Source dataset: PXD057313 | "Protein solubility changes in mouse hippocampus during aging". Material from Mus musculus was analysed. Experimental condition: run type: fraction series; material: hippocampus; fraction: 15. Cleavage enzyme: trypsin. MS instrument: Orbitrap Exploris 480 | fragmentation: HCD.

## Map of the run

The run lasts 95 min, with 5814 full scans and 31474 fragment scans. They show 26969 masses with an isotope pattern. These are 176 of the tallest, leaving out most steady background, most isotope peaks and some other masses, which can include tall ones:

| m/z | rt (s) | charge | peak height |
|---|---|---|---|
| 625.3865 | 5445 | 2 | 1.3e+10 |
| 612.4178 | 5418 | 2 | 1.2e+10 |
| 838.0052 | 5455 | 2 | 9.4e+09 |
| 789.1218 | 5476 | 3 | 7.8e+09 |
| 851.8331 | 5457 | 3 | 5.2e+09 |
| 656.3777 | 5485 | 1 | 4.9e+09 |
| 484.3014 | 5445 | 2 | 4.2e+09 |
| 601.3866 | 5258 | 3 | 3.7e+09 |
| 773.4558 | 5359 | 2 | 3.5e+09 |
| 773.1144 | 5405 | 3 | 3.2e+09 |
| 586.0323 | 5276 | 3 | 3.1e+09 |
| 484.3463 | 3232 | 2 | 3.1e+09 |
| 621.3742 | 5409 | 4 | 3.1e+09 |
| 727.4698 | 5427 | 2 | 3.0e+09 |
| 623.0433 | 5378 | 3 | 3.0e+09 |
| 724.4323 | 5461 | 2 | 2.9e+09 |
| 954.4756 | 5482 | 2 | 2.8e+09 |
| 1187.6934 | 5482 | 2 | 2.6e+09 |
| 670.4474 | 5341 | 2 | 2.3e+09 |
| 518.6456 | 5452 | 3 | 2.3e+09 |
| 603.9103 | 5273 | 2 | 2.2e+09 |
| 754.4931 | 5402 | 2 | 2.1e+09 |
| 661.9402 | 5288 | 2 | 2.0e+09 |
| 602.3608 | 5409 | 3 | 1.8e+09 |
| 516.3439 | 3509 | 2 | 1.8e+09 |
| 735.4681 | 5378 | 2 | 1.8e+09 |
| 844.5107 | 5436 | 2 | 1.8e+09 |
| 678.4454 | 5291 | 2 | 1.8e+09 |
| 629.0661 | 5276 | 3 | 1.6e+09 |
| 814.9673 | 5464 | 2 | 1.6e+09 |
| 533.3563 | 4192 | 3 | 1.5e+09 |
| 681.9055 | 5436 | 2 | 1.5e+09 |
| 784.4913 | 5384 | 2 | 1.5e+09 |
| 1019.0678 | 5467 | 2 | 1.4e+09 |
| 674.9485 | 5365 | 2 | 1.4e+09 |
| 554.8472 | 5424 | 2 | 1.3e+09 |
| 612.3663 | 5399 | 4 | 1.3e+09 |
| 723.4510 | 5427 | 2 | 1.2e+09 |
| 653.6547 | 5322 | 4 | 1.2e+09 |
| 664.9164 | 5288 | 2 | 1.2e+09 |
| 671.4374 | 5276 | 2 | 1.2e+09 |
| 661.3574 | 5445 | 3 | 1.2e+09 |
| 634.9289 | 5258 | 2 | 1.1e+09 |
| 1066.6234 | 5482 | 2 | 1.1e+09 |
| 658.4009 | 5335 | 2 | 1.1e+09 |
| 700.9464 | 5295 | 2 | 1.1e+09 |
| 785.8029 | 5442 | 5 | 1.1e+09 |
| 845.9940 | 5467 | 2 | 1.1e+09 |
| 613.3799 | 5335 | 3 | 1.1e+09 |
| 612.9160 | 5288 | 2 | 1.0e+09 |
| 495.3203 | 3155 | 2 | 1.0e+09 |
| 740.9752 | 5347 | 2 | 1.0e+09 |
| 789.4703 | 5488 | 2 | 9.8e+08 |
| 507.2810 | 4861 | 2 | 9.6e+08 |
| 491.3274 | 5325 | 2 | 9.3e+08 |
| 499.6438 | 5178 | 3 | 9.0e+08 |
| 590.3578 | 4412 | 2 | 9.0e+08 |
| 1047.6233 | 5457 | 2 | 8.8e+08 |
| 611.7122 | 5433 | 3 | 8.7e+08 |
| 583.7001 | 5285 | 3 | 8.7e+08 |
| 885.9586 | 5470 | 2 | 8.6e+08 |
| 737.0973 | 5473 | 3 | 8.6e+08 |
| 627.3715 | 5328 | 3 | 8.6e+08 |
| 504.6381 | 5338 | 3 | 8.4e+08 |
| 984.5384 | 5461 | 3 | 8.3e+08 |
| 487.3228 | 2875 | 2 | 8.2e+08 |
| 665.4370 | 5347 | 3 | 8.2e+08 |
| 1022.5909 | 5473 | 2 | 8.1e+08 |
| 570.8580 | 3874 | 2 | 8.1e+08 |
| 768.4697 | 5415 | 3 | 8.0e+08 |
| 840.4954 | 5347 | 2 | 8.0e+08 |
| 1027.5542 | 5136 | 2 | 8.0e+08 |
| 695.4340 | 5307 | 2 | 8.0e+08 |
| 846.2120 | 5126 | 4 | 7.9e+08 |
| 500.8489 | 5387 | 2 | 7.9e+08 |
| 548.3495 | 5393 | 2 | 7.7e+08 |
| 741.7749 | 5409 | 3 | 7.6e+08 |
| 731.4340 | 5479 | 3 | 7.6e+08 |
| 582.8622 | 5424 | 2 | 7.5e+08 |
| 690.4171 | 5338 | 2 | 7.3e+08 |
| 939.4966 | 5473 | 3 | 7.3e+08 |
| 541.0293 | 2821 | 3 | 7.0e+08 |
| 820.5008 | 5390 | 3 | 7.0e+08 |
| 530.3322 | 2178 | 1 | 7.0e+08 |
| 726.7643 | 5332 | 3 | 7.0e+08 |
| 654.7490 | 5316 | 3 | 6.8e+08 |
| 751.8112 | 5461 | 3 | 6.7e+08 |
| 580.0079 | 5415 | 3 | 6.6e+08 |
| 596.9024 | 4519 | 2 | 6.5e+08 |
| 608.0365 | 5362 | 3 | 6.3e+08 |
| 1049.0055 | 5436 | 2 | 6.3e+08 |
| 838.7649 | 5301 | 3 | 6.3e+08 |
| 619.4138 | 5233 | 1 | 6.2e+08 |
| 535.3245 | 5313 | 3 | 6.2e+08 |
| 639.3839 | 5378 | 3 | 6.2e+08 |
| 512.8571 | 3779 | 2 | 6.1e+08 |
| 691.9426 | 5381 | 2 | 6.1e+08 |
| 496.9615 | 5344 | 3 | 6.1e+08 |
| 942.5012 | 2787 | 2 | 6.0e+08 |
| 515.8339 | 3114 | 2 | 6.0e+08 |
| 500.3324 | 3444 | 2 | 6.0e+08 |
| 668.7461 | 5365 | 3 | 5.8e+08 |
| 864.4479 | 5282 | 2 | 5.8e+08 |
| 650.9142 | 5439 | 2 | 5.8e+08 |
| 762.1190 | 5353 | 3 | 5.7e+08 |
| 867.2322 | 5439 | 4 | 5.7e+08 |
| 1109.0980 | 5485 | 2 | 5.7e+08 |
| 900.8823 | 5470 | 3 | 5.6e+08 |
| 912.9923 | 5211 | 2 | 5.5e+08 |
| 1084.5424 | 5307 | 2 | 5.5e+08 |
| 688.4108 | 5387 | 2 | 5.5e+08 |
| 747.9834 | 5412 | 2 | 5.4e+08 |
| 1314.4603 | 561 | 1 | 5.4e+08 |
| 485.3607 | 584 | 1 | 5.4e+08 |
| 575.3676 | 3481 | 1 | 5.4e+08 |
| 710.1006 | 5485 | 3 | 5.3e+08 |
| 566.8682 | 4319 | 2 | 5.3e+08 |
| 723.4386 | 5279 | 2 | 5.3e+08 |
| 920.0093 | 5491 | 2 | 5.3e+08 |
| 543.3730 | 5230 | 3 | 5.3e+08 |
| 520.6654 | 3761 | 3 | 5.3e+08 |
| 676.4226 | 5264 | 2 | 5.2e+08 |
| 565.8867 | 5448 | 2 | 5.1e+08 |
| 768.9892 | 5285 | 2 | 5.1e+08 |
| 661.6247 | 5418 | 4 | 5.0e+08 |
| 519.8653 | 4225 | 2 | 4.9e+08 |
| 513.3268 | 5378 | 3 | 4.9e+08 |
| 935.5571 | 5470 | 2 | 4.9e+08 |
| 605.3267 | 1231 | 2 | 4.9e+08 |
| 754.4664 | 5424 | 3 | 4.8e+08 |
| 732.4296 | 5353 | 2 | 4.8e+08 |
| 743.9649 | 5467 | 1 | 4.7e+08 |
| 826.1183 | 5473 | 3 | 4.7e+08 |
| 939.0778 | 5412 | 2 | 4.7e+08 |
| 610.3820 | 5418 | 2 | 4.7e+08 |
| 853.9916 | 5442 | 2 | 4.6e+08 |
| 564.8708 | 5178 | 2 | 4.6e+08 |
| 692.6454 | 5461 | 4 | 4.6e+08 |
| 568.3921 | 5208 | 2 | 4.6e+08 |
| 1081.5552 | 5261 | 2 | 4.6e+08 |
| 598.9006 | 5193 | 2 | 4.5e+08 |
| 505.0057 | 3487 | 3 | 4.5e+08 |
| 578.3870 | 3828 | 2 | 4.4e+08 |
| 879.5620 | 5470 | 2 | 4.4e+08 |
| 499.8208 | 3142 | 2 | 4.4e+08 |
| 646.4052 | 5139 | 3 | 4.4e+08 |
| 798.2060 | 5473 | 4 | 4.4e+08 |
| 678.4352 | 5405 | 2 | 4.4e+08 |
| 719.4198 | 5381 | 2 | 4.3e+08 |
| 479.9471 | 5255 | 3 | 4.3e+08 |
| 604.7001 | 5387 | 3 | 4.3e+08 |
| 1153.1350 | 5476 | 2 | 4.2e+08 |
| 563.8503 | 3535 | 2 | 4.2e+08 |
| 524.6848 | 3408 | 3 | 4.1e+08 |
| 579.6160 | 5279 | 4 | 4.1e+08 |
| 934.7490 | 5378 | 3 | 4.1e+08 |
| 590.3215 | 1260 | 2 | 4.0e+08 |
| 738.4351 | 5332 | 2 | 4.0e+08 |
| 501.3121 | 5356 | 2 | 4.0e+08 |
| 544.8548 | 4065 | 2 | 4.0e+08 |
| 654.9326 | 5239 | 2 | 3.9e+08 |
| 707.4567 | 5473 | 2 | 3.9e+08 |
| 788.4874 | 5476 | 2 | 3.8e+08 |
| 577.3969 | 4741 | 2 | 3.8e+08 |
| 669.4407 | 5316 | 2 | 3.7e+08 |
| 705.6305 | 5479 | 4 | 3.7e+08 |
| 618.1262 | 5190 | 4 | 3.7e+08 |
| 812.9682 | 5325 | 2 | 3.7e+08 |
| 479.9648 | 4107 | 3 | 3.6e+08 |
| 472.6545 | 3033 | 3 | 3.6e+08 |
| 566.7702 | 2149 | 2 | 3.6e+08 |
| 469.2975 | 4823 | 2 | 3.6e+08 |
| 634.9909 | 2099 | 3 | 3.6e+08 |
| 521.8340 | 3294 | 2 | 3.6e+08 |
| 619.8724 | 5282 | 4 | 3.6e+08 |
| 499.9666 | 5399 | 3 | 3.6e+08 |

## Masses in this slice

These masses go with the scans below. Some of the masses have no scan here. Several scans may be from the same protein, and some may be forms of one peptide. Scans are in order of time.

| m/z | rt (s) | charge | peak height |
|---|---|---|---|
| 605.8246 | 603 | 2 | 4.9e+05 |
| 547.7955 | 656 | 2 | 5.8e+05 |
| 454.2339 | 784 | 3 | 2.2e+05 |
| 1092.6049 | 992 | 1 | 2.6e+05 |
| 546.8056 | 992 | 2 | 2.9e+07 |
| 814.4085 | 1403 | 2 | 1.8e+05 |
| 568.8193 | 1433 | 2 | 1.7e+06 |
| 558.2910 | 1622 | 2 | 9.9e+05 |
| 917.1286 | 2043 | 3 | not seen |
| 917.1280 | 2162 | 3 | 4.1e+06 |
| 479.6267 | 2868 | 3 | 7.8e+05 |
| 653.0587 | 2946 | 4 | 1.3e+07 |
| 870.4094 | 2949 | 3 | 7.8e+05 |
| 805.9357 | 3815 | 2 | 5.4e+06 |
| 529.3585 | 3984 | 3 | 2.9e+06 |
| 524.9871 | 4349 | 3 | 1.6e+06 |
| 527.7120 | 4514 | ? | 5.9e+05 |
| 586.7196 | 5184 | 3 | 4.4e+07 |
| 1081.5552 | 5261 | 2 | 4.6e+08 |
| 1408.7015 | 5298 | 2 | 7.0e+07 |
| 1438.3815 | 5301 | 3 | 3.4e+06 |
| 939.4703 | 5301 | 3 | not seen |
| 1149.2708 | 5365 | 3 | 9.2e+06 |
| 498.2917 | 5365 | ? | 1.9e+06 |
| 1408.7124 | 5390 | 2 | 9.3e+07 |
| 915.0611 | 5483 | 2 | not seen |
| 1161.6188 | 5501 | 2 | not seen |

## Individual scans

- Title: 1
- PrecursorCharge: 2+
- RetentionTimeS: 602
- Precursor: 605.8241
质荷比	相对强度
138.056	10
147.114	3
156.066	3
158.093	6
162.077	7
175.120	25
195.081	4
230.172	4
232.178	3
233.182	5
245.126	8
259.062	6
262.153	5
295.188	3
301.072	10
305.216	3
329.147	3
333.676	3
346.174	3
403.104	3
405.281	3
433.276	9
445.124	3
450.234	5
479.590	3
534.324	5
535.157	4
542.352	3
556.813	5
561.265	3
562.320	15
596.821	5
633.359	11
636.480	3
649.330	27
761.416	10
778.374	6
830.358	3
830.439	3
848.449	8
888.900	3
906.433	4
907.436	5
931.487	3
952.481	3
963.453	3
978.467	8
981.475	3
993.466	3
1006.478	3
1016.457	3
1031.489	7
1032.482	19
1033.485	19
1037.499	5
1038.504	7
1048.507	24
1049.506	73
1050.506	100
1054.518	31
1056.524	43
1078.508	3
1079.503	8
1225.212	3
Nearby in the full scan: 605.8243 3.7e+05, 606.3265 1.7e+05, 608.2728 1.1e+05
Annotated peaks: 649.33 -> y6+, 175.12 -> y1+, 562.32 -> b2+, 633.36 -> b3+, 761.42 -> b4+, 433.28 -> b1+, 245.13 -> y2-NH3+, 848.45 -> b5+, 778.37 -> y7+, 158.09 -> y1-NH3+, 450.23 -> y4+, 262.15 -> y2+, 596.82 -> parent-H2O++, 534.32 -> a2+, 931.49 -> b6-H2O+, 305.22 -> cleaved tag, 346.17 -> y3-NH3+, 561.27 -> y5-NH3+, 405.28 -> a1+, 830.44 -> b5-H2O+, 329.15 -> internal EAQ
First choice: (tmtpro)-QEAQSTSR
Estimated confidence: firm

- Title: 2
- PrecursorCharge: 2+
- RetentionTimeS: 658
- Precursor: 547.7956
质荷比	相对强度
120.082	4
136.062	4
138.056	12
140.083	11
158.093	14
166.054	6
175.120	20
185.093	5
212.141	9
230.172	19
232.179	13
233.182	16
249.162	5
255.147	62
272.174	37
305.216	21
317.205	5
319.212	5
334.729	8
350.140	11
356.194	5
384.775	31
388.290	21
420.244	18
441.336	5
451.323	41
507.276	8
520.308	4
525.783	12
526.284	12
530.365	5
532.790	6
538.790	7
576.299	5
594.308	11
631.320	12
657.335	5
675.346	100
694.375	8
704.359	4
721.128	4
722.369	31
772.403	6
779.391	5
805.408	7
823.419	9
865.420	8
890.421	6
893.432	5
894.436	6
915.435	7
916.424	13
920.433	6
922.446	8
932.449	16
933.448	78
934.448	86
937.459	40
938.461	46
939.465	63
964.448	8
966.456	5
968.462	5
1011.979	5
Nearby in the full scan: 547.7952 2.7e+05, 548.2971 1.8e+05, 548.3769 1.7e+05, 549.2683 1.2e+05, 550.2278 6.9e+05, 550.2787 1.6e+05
Annotated peaks: 675.35 -> y6+, 255.15 -> y2-NH3+, 272.17 -> y2+, 722.37 -> b4+, 305.22 -> cleaved tag, 175.12 -> y1+, 420.24 -> b1+, 158.09 -> y1-NH3+, 594.31 -> b3+, 823.42 -> b5+, 694.38 -> a4+, 507.28 -> b2+, 805.41 -> b5-H2O+, 538.79 -> parent-H2O++, 576.30 -> b3-H2O+, 356.19 -> y3-NH3+, 657.34 -> y6-H2O+, 704.36 -> b4-H2O+
First choice: (tmtpro)-DSSQTPR
Estimated confidence: firm

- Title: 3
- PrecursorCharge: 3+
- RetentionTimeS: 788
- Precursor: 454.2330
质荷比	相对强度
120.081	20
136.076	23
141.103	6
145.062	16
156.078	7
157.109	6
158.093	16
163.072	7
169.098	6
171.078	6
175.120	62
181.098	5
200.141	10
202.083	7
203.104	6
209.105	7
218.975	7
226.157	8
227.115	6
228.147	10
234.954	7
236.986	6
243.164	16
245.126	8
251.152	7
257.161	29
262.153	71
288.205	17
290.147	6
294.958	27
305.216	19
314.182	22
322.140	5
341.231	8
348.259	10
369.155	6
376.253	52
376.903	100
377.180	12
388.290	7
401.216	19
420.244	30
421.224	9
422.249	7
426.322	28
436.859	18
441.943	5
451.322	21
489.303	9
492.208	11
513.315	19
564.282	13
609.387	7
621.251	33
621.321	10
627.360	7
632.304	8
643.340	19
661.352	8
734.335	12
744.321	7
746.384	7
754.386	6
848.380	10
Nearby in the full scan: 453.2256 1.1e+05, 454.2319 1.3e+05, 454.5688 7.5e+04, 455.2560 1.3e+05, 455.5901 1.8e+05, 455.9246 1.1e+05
Annotated peaks: 262.15 -> y2+, 175.12 -> y1+, 376.25 -> b1+, 621.25 -> y5+, 257.16 -> b2++, 314.18 -> b3++, 305.22 -> cleaved tag, 513.32 -> b2+, 158.09 -> y1-NH3+, 734.34 -> y6+, 377.18 -> y3+, 492.21 -> y4+, 848.38 -> y7+, 348.26 -> a1+, 245.13 -> y2-NH3+, 627.36 -> b3+, 157.11 -> y1-H2O+
First choice: (tmtpro)-AHNIEDDSR
Estimated confidence: firm

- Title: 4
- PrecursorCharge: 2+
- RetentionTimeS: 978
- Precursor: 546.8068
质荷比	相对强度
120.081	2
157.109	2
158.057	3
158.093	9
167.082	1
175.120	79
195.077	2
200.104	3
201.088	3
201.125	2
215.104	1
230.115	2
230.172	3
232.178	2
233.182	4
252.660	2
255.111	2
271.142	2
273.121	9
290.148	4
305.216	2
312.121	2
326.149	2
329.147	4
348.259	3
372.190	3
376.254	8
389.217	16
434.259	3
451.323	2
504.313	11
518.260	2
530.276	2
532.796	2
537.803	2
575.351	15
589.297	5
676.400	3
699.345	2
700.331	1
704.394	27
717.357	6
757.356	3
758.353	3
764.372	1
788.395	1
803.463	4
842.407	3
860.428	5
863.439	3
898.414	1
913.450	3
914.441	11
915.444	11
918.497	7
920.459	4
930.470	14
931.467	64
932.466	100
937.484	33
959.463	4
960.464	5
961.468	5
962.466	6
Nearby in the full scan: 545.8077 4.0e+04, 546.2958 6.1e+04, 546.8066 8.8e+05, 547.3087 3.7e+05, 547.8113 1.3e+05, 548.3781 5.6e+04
Annotated peaks: 175.12 -> y1+, 704.39 -> b4+, 389.22 -> y3+, 575.35 -> b3+, 504.31 -> b2+, 158.09 -> y1-NH3+, 273.12 -> y2-NH3+, 376.25 -> b1+, 918.50 -> b6+, 717.36 -> y6+, 589.30 -> y5+, 803.46 -> b5+, 290.15 -> y2+, 329.15 -> internal QAE, 372.19 -> y3-NH3+, 348.26 -> a1+, 676.40 -> a4+, 518.26 -> y4+, 305.22 -> cleaved tag, 157.11 -> y1-H2O+, 699.35 -> y6-H2O+, 537.80 -> parent-H2O++, 700.33 -> y6-NH3+
First choice: (tmtpro)-AQAEVDR
Estimated confidence: firm

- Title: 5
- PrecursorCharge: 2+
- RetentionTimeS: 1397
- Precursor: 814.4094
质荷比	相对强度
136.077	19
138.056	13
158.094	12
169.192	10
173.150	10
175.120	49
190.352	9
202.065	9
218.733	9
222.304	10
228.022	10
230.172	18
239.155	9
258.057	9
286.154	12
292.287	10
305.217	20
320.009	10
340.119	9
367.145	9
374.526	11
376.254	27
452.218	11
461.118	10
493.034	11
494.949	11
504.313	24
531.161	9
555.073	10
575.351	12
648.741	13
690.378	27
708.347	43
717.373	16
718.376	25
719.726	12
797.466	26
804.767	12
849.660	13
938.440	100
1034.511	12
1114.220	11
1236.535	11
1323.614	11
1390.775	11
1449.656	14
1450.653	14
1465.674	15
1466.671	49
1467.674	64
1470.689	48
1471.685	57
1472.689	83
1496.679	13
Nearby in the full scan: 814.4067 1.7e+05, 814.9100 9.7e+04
Annotated peaks: 938.44 -> y8+, 175.12 -> y1+, 708.35 -> y6+, 376.25 -> b1+, 690.38 -> b4+, 504.31 -> b2+, 305.22 -> cleaved tag, 136.08 -> imm(Y), 575.35 -> b3+, 158.09 -> y1-NH3+, 286.15 -> y2-NH3+, 1034.51 -> b8+
First choice: (tmtpro)-AQADTEGGYQQR
Estimated confidence: firm

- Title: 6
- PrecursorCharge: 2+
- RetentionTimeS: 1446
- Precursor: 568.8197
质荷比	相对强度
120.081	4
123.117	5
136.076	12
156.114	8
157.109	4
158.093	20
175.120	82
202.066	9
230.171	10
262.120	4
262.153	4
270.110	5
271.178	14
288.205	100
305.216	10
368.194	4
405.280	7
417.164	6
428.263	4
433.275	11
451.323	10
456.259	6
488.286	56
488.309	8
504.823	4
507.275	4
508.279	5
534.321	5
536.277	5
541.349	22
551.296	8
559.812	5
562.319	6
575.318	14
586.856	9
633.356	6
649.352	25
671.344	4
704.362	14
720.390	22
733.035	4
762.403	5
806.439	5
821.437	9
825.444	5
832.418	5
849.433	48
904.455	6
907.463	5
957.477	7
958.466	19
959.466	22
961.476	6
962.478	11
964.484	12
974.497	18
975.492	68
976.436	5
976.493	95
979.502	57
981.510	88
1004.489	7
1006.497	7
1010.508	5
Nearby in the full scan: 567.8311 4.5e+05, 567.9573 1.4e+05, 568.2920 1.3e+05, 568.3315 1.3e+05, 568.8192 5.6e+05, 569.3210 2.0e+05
Annotated peaks: 288.21 -> y2+, 175.12 -> y1+, 849.43 -> b5+, 720.39 -> b4+, 158.09 -> y1-NH3+, 704.36 -> y6+, 575.32 -> y5+, 271.18 -> y2-NH3+, 433.28 -> b1+, 305.22 -> cleaved tag, 821.44 -> a5+, 405.28 -> a1+, 562.32 -> b2+, 417.16 -> internal EASE, 633.36 -> b3+, 534.32 -> a2+, 559.81 -> parent-H2O++, 157.11 -> y1-H2O+
First choice: (tmtpro)-QEASELR
Estimated confidence: tentative
Could also be: (tmtpro)-QTDAELR (speculative)
The fragments do not clearly separate these candidates.

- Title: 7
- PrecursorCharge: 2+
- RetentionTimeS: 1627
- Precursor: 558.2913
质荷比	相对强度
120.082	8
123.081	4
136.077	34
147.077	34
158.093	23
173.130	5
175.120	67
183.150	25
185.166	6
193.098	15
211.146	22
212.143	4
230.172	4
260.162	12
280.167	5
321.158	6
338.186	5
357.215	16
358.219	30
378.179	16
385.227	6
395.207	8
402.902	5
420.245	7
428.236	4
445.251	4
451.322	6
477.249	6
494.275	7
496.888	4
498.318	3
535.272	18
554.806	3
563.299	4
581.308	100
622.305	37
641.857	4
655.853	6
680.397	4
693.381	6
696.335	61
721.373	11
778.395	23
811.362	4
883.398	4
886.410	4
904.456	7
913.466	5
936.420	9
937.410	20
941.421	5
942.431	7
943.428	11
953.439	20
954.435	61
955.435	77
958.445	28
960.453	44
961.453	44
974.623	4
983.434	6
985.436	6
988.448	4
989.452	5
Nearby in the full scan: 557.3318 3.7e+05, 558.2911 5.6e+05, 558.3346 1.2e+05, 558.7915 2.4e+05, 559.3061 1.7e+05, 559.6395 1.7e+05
Annotated peaks: 581.31 -> y5+, 175.12 -> y1+, 696.34 -> y6+, 622.31 -> b3+, 136.08 -> imm(Y), 158.09 -> y1-NH3+, 778.40 -> b5+, 535.27 -> b2+, 378.18 -> y3-NH3+, 721.37 -> b4+, 395.21 -> y3+, 420.25 -> b1+, 494.28 -> y4+, 477.25 -> y4-NH3+, 693.38 -> a4+, 321.16 -> y2-NH3+, 338.19 -> y2+, 563.30 -> y5-H2O+
First choice: (tmtpro)-DDSVGYR
Estimated confidence: firm

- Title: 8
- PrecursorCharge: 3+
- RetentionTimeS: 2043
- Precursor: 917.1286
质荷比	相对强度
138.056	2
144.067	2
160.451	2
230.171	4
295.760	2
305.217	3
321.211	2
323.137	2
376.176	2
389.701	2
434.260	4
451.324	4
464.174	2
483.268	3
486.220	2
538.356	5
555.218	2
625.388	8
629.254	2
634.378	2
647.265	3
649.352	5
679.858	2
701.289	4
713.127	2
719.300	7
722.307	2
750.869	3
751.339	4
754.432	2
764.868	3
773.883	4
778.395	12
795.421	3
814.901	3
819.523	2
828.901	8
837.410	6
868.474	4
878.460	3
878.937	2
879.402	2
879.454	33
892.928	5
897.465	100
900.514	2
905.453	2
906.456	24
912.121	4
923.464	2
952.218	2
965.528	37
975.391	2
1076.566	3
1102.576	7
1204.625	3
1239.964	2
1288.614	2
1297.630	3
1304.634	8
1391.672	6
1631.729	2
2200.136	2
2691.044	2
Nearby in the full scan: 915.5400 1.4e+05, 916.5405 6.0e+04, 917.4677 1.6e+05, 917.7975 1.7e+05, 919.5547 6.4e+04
Annotated peaks: 965.53 -> y6+, 906.46 -> b5+, 778.40 -> b4+, 625.39 -> y3+, 1304.63 -> b9+, 828.90 -> b12++, 1102.58 -> b7+, 1391.67 -> b10+, 538.36 -> y2+, 892.93 -> b13++, 649.35 -> b3+, 868.47 -> y5+, 434.26 -> b1+, 451.32 -> y1+, 764.87 -> b11++, 1204.63 -> y8-NH3+, 305.22 -> cleaved tag, 1076.57 -> y7-NH3+, 878.46 -> a5+, 483.27 -> y6++, 754.43 -> y4+, 486.22 -> internal PVSDS, 679.86 -> y9++
First choice: (tmtpro)-ESQEQPVSDSHQQPNESSK(tmtpro)
Estimated confidence: firm

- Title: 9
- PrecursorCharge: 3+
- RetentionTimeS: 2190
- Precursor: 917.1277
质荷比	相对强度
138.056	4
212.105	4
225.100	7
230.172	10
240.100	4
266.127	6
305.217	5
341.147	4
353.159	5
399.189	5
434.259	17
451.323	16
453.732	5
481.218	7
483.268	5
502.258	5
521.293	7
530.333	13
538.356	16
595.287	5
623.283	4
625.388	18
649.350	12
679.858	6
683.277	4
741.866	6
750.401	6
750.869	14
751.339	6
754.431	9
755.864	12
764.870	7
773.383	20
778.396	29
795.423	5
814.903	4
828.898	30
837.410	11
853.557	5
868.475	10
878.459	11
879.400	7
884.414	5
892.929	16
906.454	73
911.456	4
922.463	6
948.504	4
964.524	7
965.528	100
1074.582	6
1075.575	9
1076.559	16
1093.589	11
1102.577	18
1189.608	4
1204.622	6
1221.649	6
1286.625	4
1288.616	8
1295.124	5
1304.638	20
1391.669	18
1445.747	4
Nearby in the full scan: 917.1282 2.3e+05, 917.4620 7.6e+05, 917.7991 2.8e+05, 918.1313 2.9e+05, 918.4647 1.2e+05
Same precursor as scan 8, but 2 min later. The peaks in common include that scan's y1+, y2+, y3+, y4+, y5+, y6+, y6++ and y9++.
Annotated peaks: 965.53 -> y6+, 906.45 -> b5+, 828.90 -> b12++, 778.40 -> b4+, 1304.64 -> b9+, 1102.58 -> b7+, 625.39 -> y3+, 1391.67 -> b10+, 434.26 -> b1+, 892.93 -> b13++, 451.32 -> y1+, 1076.56 -> y7-NH3+, 538.36 -> y2+, 755.86 -> b11-H2O++, 649.35 -> b3+, 878.46 -> a5+, 1093.59 -> y7+, 868.48 -> y5+, 1075.58 -> y7-H2O+, 754.43 -> y4+, 225.10 -> internal SH, 481.22 -> internal SHQQ, 521.29 -> b2+, 764.87 -> b11++, 750.40 -> a4+, 1074.58 -> a7+, 1221.65 -> y8+, 922.46 -> y14++, 266.13 -> internal HQ, 679.86 -> y9++, 1204.62 -> y8-NH3+, 305.22 -> cleaved tag, 483.27 -> y6++, 399.19 -> internal PVSD, 353.16 -> internal SHQ, 884.41 -> b13-NH3++, 911.46 -> parent-NH3+++, 1286.63 -> b9-H2O+, 212.11 -> internal PN, 948.50 -> y6-NH3+, 1445.75 -> y10+, 341.15 -> internal PNE, 1189.61 -> b8+, 623.28 -> internal PVSDSH
First choice: (tmtpro)-ESQEQPVSDSHQQPNESSK(tmtpro)
Estimated confidence: firm

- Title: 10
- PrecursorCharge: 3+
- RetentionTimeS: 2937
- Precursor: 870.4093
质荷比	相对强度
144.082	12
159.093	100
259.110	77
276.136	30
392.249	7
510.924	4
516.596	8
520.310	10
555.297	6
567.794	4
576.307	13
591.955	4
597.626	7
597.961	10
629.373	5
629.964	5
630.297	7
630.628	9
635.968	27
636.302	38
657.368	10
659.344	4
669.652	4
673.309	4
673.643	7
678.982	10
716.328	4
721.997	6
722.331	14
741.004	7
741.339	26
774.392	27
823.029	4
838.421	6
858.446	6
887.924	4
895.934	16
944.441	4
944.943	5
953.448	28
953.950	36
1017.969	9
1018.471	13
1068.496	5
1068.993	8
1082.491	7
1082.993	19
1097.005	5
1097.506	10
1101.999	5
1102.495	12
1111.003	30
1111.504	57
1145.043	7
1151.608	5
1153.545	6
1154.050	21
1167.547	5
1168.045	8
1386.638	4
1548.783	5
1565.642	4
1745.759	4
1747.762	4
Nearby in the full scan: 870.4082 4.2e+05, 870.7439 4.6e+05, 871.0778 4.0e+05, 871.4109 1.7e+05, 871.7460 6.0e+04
Annotated peaks: 159.09 -> imm(W), 1111.50 -> b17++ isotope, 953.95 -> b14++ isotope, 1111.00 -> b17++, 276.14 -> y2+, 953.45 -> b14++, 774.39 -> b11++, 1082.99 -> b16++ isotope, 895.93 -> b13++, 1018.47 -> b15++ isotope, 576.31 -> b7++, 1102.50 -> b17-NH3++, 657.37 -> b3+, 520.31 -> b2+, 1017.97 -> b15++, 1168.05 -> b18++ isotope, 1082.49 -> b16++, 392.25 -> b1+, 858.45 -> b5+, 838.42 -> b12++, 1151.61 -> b7+, 944.94 -> b14-NH3++, 1102.00 -> b17-H2O++, 629.37 -> a3+, 1167.55 -> b18++, 659.34 -> b9-H2O++, 944.44 -> b14-H2O++, 567.79 -> b7-NH3++
First choice: (tmtpro)-SQHSNHRPSPDQDDEEGIWA
Estimated confidence: firm

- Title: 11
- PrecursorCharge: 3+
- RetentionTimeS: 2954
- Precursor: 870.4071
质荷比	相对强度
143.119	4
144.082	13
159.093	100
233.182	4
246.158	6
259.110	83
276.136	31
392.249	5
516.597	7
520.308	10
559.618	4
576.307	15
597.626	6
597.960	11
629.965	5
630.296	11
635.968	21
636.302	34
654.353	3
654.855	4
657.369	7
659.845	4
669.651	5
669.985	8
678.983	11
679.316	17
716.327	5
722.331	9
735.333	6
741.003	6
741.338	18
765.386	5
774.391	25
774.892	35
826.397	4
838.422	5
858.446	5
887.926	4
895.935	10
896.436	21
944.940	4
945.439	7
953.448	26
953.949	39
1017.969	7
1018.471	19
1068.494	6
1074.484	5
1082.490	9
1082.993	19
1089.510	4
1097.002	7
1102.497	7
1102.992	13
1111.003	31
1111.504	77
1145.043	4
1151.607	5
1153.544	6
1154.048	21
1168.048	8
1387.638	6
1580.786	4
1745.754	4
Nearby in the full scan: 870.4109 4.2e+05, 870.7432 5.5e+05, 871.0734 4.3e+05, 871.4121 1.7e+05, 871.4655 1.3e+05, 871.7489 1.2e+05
Same precursor as scan 10 and at about the same time. The peaks in common include scan 10's b11++, b12++, b13++, b14++, b15++, b16++, b17++ and y2+.
Annotated peaks: 159.09 -> imm(W), 1111.50 -> b17++ isotope, 953.95 -> b14++ isotope, 774.89 -> b11++ isotope, 1111.00 -> b17++, 276.14 -> y2+, 953.45 -> b14++, 774.39 -> b11++, 1082.99 -> b16++ isotope, 576.31 -> b7++, 1102.99 -> b17-NH3++ isotope, 520.31 -> b2+, 895.94 -> b13++, 1082.49 -> b16++, 657.37 -> b3+, 1017.97 -> b15++, 1102.50 -> b17-NH3++, 945.44 -> b14-NH3++ isotope, 1151.61 -> b7+, 392.25 -> b1+, 838.42 -> b12++, 858.45 -> b5+, 765.39 -> b11-H2O++, 944.94 -> b14-NH3++
First choice: (tmtpro)-SQHSNHRPSPDQDDEEGIWA
Estimated confidence: firm

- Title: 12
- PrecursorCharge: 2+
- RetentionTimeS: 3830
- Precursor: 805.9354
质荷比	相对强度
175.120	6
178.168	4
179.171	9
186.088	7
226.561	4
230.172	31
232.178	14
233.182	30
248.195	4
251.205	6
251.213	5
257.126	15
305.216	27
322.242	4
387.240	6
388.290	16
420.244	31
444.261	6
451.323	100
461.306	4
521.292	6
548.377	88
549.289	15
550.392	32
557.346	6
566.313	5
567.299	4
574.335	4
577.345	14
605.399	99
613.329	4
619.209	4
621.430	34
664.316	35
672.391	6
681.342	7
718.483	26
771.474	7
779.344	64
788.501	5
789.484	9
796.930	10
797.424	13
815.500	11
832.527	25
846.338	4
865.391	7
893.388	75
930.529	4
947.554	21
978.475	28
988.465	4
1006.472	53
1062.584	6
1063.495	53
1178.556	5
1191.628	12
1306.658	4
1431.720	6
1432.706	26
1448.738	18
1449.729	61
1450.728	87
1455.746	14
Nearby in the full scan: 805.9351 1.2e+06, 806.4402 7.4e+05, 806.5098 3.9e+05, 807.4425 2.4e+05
Annotated peaks: 451.32 -> y1+, 605.40 -> y3+, 548.38 -> y2+, 893.39 -> b5+, 779.34 -> b4+, 1006.47 -> b6+, 1063.50 -> b7+, 664.32 -> b3+, 420.24 -> b1+, 978.48 -> a6+, 305.22 -> cleaved tag, 718.48 -> y4+, 832.53 -> y5+, 947.55 -> y6+, 549.29 -> b2+, 797.42 -> parent-NH3++, 1191.63 -> y8+, 815.50 -> y5-NH3+, 796.93 -> parent-H2O++, 865.39 -> a5+, 1062.58 -> y7+, 521.29 -> a2+, 988.47 -> b6-H2O+, 930.53 -> y6-NH3+
First choice: (tmtpro)-DEDDNLGPK(tmtpro)
Estimated confidence: firm

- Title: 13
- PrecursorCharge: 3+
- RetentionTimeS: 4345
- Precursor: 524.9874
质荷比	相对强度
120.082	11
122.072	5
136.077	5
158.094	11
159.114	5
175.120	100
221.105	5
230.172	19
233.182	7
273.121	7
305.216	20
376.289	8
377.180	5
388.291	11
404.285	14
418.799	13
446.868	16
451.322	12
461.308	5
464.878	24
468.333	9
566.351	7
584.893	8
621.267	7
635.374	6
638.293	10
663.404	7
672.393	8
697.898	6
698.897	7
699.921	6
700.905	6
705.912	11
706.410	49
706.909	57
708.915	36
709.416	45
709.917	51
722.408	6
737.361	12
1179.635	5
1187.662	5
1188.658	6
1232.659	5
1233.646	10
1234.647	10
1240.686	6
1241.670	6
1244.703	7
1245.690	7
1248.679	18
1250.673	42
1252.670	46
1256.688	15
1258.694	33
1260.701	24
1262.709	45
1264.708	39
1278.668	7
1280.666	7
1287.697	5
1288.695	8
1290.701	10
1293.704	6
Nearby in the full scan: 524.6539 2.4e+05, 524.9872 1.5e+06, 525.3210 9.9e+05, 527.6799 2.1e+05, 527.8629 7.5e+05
Annotated peaks: 175.12 -> y1+, 305.22 -> cleaved tag, 404.29 -> b1+, 418.80 -> b2++, 737.36 -> y6+, 158.09 -> y1-NH3+, 120.08 -> imm(F), 638.29 -> y5+, 468.33 -> b3++, 376.29 -> a1+, 621.27 -> y5-NH3+, 273.12 -> y2-NH3+, 699.92 -> b7++, 377.18 -> y3+
First choice: (tmtpro)-VK(tmtpro)VNFSDR
Estimated confidence: firm

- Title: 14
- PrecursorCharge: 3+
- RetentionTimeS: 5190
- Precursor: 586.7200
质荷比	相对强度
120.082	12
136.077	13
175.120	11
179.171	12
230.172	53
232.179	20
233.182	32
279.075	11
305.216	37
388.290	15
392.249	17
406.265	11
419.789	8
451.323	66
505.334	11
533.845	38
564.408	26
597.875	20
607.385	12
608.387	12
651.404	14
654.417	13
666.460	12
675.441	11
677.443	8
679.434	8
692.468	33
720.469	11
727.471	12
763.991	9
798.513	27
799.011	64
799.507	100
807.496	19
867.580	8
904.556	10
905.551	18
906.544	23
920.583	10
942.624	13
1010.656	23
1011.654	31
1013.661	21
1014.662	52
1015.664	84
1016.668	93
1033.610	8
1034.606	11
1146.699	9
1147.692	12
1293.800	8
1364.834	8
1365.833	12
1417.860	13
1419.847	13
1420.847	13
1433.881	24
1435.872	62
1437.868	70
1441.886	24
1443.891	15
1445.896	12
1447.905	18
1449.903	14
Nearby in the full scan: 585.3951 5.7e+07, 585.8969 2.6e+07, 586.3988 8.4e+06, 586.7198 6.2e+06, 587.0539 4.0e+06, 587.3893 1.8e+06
Annotated peaks: 451.32 -> y1+, 533.85 -> b4++, 305.22 -> cleaved tag, 692.47 -> y3+, 564.41 -> y2+, 597.88 -> b5++, 807.50 -> y4+, 654.42 -> b6++, 675.44 -> y3-NH3+, 406.27 -> b1+, 920.58 -> y5+, 419.79 -> b2++
First choice: (tmtpro)-TK(tmtpro)IDQLK(tmtpro)
Estimated confidence: firm

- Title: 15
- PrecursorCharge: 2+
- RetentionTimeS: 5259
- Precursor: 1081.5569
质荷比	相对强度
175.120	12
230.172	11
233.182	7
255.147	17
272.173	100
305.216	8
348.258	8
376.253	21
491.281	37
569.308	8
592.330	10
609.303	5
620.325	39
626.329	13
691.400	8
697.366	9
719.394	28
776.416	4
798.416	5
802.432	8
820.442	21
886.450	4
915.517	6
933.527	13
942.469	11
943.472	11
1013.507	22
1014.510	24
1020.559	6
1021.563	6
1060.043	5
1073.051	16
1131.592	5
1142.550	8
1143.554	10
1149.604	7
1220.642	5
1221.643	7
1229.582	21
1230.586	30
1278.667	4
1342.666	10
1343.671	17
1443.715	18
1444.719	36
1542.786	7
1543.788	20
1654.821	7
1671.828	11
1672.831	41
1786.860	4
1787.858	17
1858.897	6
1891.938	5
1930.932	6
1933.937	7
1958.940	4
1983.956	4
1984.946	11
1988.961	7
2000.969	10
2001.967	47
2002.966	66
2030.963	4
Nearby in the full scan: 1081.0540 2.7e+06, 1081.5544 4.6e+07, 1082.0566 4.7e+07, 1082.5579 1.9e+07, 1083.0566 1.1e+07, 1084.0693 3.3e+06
Annotated peaks: 272.17 -> y2+, 1672.83 -> b15-H2O+, 620.33 -> b3+, 491.28 -> b2+, 1230.59 -> y13+ isotope, 719.39 -> b4+, 1014.51 -> y11+ isotope, 1013.51 -> y11+, 1229.58 -> y13+, 376.25 -> b1+, 820.44 -> b5+, 1443.72 -> y15+, 1343.67 -> y14+ isotope, 255.15 -> y2-NH3+, 1073.05 -> parent-NH3++, 933.53 -> b6+, 626.33 -> y6+, 175.12 -> y1+, 1671.83 -> y17+, 943.47 -> y10+ isotope, 942.47 -> y10+, 1342.67 -> y14+, 1143.55 -> y12+ isotope, 592.33 -> a3+, 697.37 -> y7+, 305.22 -> cleaved tag, 691.40 -> a4+, 1142.55 -> y12+, 569.31 -> y5+, 802.43 -> b5-H2O+, 348.26 -> a1+, 1149.60 -> b8+, 1542.79 -> y16+, 1221.64 -> b9+ isotope, 1021.56 -> b7+ isotope, 915.52 -> b6-H2O+, 1020.56 -> b7+, 798.42 -> y8+, 1220.64 -> b9+, 609.30 -> y6-NH3+, 1131.59 -> b8-H2O+, 1786.86 -> y18+
First choice: (tmtpro)-ADEVTLSEAGSTAGPAEPR
Estimated confidence: firm

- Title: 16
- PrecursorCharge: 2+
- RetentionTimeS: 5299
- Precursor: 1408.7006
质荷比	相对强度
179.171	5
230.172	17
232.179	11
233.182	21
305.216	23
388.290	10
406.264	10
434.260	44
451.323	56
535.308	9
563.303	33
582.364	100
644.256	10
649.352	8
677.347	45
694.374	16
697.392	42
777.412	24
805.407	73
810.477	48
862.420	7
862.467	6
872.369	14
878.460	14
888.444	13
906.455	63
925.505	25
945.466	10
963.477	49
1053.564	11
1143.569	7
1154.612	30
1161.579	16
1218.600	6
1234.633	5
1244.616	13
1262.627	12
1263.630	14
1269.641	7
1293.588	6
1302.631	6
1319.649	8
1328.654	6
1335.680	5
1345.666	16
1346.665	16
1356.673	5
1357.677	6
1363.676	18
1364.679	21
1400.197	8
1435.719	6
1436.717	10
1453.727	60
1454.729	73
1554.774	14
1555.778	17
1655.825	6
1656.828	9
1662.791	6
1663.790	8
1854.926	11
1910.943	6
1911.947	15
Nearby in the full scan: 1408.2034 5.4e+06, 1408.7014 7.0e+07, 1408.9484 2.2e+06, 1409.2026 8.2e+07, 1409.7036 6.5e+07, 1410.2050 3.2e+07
Annotated peaks: 582.36 -> y2+, 1454.73 -> y10+ isotope, 805.41 -> b4+, 906.46 -> b5+, 1453.73 -> y10+, 451.32 -> y1+, 963.48 -> b6+, 810.48 -> y4+, 677.35 -> b3+, 434.26 -> b1+, 697.39 -> y3+, 563.30 -> b2+, 1154.61 -> y7+, 925.51 -> y5+, 777.41 -> a4+, 305.22 -> cleaved tag, 1364.68 -> b10+ isotope, 1363.68 -> b10+, 1555.78 -> y11+ isotope, 1161.58 -> b8+, 1346.67 -> b10-H2O+ isotope, 1345.67 -> b10-H2O+, 878.46 -> a5+, 1554.77 -> y11+, 1263.63 -> b9+ isotope, 888.44 -> b5-H2O+, 1244.62 -> b9-H2O+, 1262.63 -> b9+, 1053.56 -> y6+, 945.47 -> b6-H2O+, 644.26 -> internal PSDTQD, 1436.72 -> y10-H2O+ isotope, 406.26 -> a1+, 1656.83 -> y12+ isotope, 535.31 -> a2+, 649.35 -> a3+, 1663.79 -> b13+ isotope, 1400.20 -> parent-NH3++, 1269.64 -> y8+, 1143.57 -> b8-H2O+, 1435.72 -> y10-H2O+, 1357.68 -> y9+ isotope, 1662.79 -> b13+, 1910.94 -> y15+, 1655.83 -> y12+, 1335.68 -> a10+, 1356.67 -> y9+, 1234.63 -> a9+
First choice: (tmtpro)-EENQTGPTTTPSDTQDLDMK(tmtpro)
Estimated confidence: firm

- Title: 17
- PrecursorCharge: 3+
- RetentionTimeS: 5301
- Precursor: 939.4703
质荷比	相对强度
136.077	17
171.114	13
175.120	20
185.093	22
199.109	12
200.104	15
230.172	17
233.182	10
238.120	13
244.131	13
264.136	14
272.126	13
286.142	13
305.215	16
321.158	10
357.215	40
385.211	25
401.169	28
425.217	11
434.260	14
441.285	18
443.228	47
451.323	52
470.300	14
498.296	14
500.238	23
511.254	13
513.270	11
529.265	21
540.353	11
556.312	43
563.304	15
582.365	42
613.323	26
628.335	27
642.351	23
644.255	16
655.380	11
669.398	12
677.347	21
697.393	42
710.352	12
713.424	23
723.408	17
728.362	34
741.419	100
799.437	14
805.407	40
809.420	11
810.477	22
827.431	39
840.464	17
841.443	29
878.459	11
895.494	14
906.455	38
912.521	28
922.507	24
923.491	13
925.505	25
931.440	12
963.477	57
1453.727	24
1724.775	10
The same neutral mass as scan 16, at another charge and at about the same time. Recurring here: scan 16's b5+, b6+, y1+, y2+, y3+, y4+, y5+ and y10+.
Annotated peaks: 963.48 -> b6+, 451.32 -> y1+, 697.39 -> y3+, 582.37 -> y2+, 805.41 -> b4+, 906.46 -> b5+, 401.17 -> internal TPSD, 925.51 -> y5+, 1453.73 -> y10+, 810.48 -> y4+, 677.35 -> b3+, 644.26 -> internal PSDTQD, 305.22 -> cleaved tag, 563.30 -> b2+, 434.26 -> b1+, 286.14 -> internal TPS, 878.46 -> a5+
First choice: (tmtpro)-EENQTGPTTTPSDTQDLDMK(tmtpro)
Estimated confidence: firm

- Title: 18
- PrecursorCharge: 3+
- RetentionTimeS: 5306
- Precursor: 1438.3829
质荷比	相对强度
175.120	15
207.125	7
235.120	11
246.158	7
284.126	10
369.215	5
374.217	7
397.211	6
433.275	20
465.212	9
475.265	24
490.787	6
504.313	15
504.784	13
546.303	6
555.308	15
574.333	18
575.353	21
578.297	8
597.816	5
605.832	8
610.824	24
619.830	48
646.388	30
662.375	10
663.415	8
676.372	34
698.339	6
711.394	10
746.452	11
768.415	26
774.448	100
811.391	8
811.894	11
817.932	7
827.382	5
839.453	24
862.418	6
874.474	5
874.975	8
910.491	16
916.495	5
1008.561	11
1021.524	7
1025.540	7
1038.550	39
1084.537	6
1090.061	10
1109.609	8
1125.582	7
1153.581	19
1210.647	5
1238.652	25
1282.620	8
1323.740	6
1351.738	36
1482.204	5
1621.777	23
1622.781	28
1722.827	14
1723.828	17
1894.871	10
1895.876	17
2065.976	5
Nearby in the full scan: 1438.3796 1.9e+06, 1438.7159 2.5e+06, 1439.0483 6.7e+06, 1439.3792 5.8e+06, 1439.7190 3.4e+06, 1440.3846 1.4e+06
Annotated peaks: 774.45 -> b5+, 619.83 -> b9++, 1038.55 -> y10+, 1351.74 -> b10+, 676.37 -> b10++, 646.39 -> b4+, 1622.78 -> y15+ isotope, 768.42 -> y7+, 1238.65 -> b9+, 610.82 -> b9-H2O++, 475.27 -> y4+, 839.45 -> y8+, 1621.78 -> y15+, 575.35 -> b3+, 433.28 -> b1+, 1153.58 -> y11+, 574.33 -> y5+, 1895.88 -> y18+ isotope, 1723.83 -> y16+ isotope, 910.49 -> y9+, 175.12 -> y1+, 504.31 -> b2+, 555.31 -> b8++, 1722.83 -> y16+, 504.78 -> b7++, 235.12 -> internal PH, 811.89 -> y15++ isotope, 746.45 -> a5+, 1008.56 -> b7+, 711.39 -> y6+, 284.13 -> internal PEG, 1894.87 -> y18+, 465.21 -> internal PHTE, 578.30 -> internal PHTEI, 1109.61 -> b8+, 1282.62 -> y12+, 874.98 -> b14++ isotope, 811.39 -> y15++, 1021.52 -> y10-NH3+, 374.22 -> y3+, 246.16 -> y2+, 817.93 -> b13++, 207.13 -> internal PH-CO, 546.30 -> b8-H2O++, 397.21 -> internal IPEG, 1323.74 -> a10+, 874.47 -> b14++
First choice: (tmtpro)-QAAAQPHTEIPEGITAEEAGIGDTPNQEDQAAGHVTQAR
Estimated confidence: firm

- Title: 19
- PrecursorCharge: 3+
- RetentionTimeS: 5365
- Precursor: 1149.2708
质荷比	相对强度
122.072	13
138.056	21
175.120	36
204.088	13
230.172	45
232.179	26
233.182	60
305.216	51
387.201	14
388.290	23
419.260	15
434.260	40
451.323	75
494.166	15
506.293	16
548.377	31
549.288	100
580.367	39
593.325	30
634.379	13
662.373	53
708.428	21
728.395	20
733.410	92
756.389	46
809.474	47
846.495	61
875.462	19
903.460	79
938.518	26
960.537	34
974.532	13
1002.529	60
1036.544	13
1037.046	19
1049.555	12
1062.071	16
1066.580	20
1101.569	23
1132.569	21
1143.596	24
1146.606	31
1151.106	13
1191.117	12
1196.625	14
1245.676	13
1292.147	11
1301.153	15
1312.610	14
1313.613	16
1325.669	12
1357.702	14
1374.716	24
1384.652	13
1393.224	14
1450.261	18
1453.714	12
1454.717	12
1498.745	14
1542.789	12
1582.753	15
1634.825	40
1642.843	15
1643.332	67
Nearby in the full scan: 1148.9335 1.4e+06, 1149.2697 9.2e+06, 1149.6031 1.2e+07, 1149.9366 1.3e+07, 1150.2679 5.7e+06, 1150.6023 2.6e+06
Annotated peaks: 549.29 -> b2+, 733.41 -> b4+, 451.32 -> y1+, 846.50 -> b5+, 662.37 -> b3+, 305.22 -> cleaved tag, 809.47 -> y4+, 434.26 -> b1+, 580.37 -> y2+, 960.54 -> b6+, 1146.61 -> b8+, 938.52 -> y5+, 1374.72 -> b10+, 1143.60 -> parent-NH3+++, 708.43 -> y3+, 1066.58 -> y6+, 1037.05 -> y12++ isotope, 1582.75 -> y10+, 1357.70 -> b10-NH3+, 1036.54 -> y12++, 634.38 -> a3+, 1245.68 -> b9+, 1454.72 -> y9+ isotope, 1049.56 -> y6-NH3+, 1453.71 -> y9+, 1292.15 -> y17-NH3++
First choice: (tmtpro)-EDIAINGEVEGK(tmtpro)EEEEQETQEK(tmtpro)
Estimated confidence: firm

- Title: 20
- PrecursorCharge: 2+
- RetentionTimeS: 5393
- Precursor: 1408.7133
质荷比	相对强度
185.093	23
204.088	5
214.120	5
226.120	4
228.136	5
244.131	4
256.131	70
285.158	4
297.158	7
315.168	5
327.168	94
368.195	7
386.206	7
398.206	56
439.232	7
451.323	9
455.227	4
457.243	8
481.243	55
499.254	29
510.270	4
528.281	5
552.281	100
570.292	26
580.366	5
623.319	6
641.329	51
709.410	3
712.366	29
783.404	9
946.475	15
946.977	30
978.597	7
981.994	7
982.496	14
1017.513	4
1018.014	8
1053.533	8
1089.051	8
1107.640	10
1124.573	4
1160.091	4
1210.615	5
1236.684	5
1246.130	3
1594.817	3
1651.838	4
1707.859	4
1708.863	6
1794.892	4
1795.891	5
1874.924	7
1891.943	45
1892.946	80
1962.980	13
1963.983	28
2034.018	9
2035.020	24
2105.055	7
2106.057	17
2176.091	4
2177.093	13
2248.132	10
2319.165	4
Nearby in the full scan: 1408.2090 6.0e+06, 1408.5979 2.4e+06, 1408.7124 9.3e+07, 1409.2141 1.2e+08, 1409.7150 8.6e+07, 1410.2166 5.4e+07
Annotated peaks: 552.28 -> b7-H2O+, 327.17 -> b4+, 1892.95 -> y16+ isotope, 256.13 -> b3+, 398.21 -> b5+, 481.24 -> b6-H2O+, 641.33 -> b8+, 1891.94 -> y16+, 946.98 -> y16++ isotope, 499.25 -> b6+, 712.37 -> b9+, 1963.98 -> y17+ isotope, 570.29 -> b7+, 185.09 -> b2+, 2106.06 -> y19+ isotope, 946.48 -> y16++, 982.50 -> y17++ isotope, 1962.98 -> y17+, 1107.64 -> y6+, 2034.02 -> y18+, 783.40 -> b10+, 451.32 -> y1+, 1018.01 -> y18++ isotope, 981.99 -> y17++, 2105.06 -> y19+, 978.60 -> y5+, 1874.92 -> y16-NH3+, 623.32 -> b8-H2O+, 1708.86 -> y14+ isotope, 214.12 -> internal AAA, 580.37 -> y2+, 1795.89 -> y15+ isotope, 315.17 -> internal AAAT, 528.28 -> internal EERL, 1236.68 -> y7+, 228.14 -> a3+, 1707.86 -> y14+, 226.12 -> internal AAT-H2O, 244.13 -> internal AAT, 2176.09 -> y20+, 1017.51 -> y18++, 1794.89 -> y15+, 285.16 -> internal AAAA, 709.41 -> y3+
First choice: (ac)-AAAAATAAAAAAPSGGGGGGEEERLEEK(tmtpro)
Estimated confidence: firm

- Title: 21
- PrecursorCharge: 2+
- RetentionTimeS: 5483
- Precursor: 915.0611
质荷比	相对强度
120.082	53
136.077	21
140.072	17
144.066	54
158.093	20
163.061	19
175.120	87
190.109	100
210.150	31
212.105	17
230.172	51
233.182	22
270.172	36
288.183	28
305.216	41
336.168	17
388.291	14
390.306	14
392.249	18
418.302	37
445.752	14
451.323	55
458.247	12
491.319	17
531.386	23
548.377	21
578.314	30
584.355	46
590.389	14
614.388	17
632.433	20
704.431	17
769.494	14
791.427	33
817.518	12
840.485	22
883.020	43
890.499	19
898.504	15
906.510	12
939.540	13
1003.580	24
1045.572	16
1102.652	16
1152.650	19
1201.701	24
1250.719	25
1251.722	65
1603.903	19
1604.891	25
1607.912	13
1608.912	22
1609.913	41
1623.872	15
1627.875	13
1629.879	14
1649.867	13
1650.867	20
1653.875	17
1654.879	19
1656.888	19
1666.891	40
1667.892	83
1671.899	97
Annotated peaks: 451.32 -> y1+, 305.22 -> cleaved tag, 1003.58 -> b7+, 136.08 -> imm(Y), 392.25 -> b1+, 491.32 -> b2+, 704.43 -> b4+, 614.39 -> y2+, 1102.65 -> b8+, 590.39 -> b3+, 817.52 -> b5+
First choice: (tmtpro)-SVVNLADVIYK(tmtpro)
Estimated confidence: good

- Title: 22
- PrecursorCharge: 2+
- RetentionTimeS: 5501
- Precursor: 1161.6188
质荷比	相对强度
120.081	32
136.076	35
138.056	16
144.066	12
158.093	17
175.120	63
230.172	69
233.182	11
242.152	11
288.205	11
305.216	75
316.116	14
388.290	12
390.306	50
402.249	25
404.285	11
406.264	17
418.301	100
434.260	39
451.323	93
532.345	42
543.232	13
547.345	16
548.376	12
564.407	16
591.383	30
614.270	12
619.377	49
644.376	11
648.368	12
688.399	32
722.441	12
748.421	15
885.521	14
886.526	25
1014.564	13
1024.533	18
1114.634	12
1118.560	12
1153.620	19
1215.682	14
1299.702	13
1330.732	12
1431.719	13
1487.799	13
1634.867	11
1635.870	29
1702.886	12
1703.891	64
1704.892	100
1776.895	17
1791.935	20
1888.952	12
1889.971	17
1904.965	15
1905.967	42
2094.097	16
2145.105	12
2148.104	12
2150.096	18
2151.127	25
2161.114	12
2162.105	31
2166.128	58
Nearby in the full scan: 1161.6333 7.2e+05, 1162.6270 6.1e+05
Annotated peaks: 305.22 -> cleaved tag, 175.12 -> y1+, 434.26 -> b1+, 136.08 -> imm(Y), 120.08 -> imm(F), 1024.53 -> b6+, 406.26 -> a1+, 158.09 -> y1-NH3+, 547.35 -> b2+, 748.42 -> b4+, 1431.72 -> b9+, 2148.10 -> b16+
First choice: (tmtpro)-EISNFEYLMFLNTIAGR
Estimated confidence: good

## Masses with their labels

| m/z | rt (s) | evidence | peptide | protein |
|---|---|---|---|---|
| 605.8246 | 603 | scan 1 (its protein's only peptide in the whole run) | (tmtpro)-QEAQSTSR | Numa1 (rests on one peptide) |
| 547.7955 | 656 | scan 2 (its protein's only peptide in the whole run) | (tmtpro)-DSSQTPR | Larp1 (rests on one peptide) |
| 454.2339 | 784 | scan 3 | (tmtpro)-AHNIEDDSR | Erc2 |
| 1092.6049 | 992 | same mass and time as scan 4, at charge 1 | (tmtpro)-AQAEVDR | Erc2 |
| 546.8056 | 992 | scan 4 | (tmtpro)-AQAEVDR | Erc2 |
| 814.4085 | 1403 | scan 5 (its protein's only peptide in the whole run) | (tmtpro)-AQADTEGGYQQR | Nrsn1 (rests on one peptide) |
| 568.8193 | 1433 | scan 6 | (tmtpro)-QEASELR (uncertain) | - |
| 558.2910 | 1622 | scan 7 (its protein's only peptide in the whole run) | (tmtpro)-DDSVGYR | Emc1 (rests on one peptide) |
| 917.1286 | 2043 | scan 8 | (tmtpro)-ESQEQPVSDSHQQPNESSK(tmtpro) | Sparcl1 |
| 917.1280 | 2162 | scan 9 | (tmtpro)-ESQEQPVSDSHQQPNESSK(tmtpro) | Sparcl1 |
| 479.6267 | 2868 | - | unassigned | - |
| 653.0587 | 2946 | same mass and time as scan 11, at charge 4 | (tmtpro)-SQHSNHRPSPDQDDEEGIWA | Erc2 |
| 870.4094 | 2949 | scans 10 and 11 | (tmtpro)-SQHSNHRPSPDQDDEEGIWA | Erc2 |
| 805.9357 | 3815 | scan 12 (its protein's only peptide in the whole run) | (tmtpro)-DEDDNLGPK(tmtpro) | Frs2 (rests on one peptide) |
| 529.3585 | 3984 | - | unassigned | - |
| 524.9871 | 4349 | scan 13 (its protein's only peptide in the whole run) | (tmtpro)-VK(tmtpro)VNFSDR | Fermt2 (rests on one peptide) |
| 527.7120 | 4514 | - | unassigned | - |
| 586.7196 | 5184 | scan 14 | (tmtpro)-TK(tmtpro)IDQLK(tmtpro) | Erc2 |
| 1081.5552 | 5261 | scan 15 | (tmtpro)-ADEVTLSEAGSTAGPAEPR | Palm |
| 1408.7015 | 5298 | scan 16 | (tmtpro)-EENQTGPTTTPSDTQDLDMK(tmtpro) | Palm |
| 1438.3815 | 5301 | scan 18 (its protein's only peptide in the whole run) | (tmtpro)-QAAAQPHTEIPEGITAEEAGIGDTPNQEDQAAGHVTQAR | a variant or close relative of Mapt (rests on one peptide) |
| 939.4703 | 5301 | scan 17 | (tmtpro)-EENQTGPTTTPSDTQDLDMK(tmtpro) | Palm |
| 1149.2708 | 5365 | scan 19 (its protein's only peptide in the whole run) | (tmtpro)-EDIAINGEVEGK(tmtpro)EEEEQETQEK(tmtpro) | Nefm (rests on one peptide) |
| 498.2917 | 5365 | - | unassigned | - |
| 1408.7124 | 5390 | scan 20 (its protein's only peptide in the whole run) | (ac)-AAAAATAAAAAAPSGGGGGGEEERLEEK(tmtpro) | Mecp2 (or a close relative) (rests on one peptide) |
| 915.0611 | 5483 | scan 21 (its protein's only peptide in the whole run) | (tmtpro)-SVVNLADVIYK(tmtpro) | Adam11 (rests on one peptide) |
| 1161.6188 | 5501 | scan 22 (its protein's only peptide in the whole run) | (tmtpro)-EISNFEYLMFLNTIAGR | Nbea (or a close relative) (rests on one peptide) |

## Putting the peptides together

- Scans 3, 4, 10, 11 and 14: 4 peptides of ERC protein 2 (Erc2, Q6PH08). These scans cover residues 434-440, 688-696, 722-728 and 938-957 of its 957 residues.
- Scans 15, 16 and 17: 2 peptides of Paralemmin-1 (Palm, Q9Z0P4). These scans cover residues 238-256 and 354-373 of its 383 residues.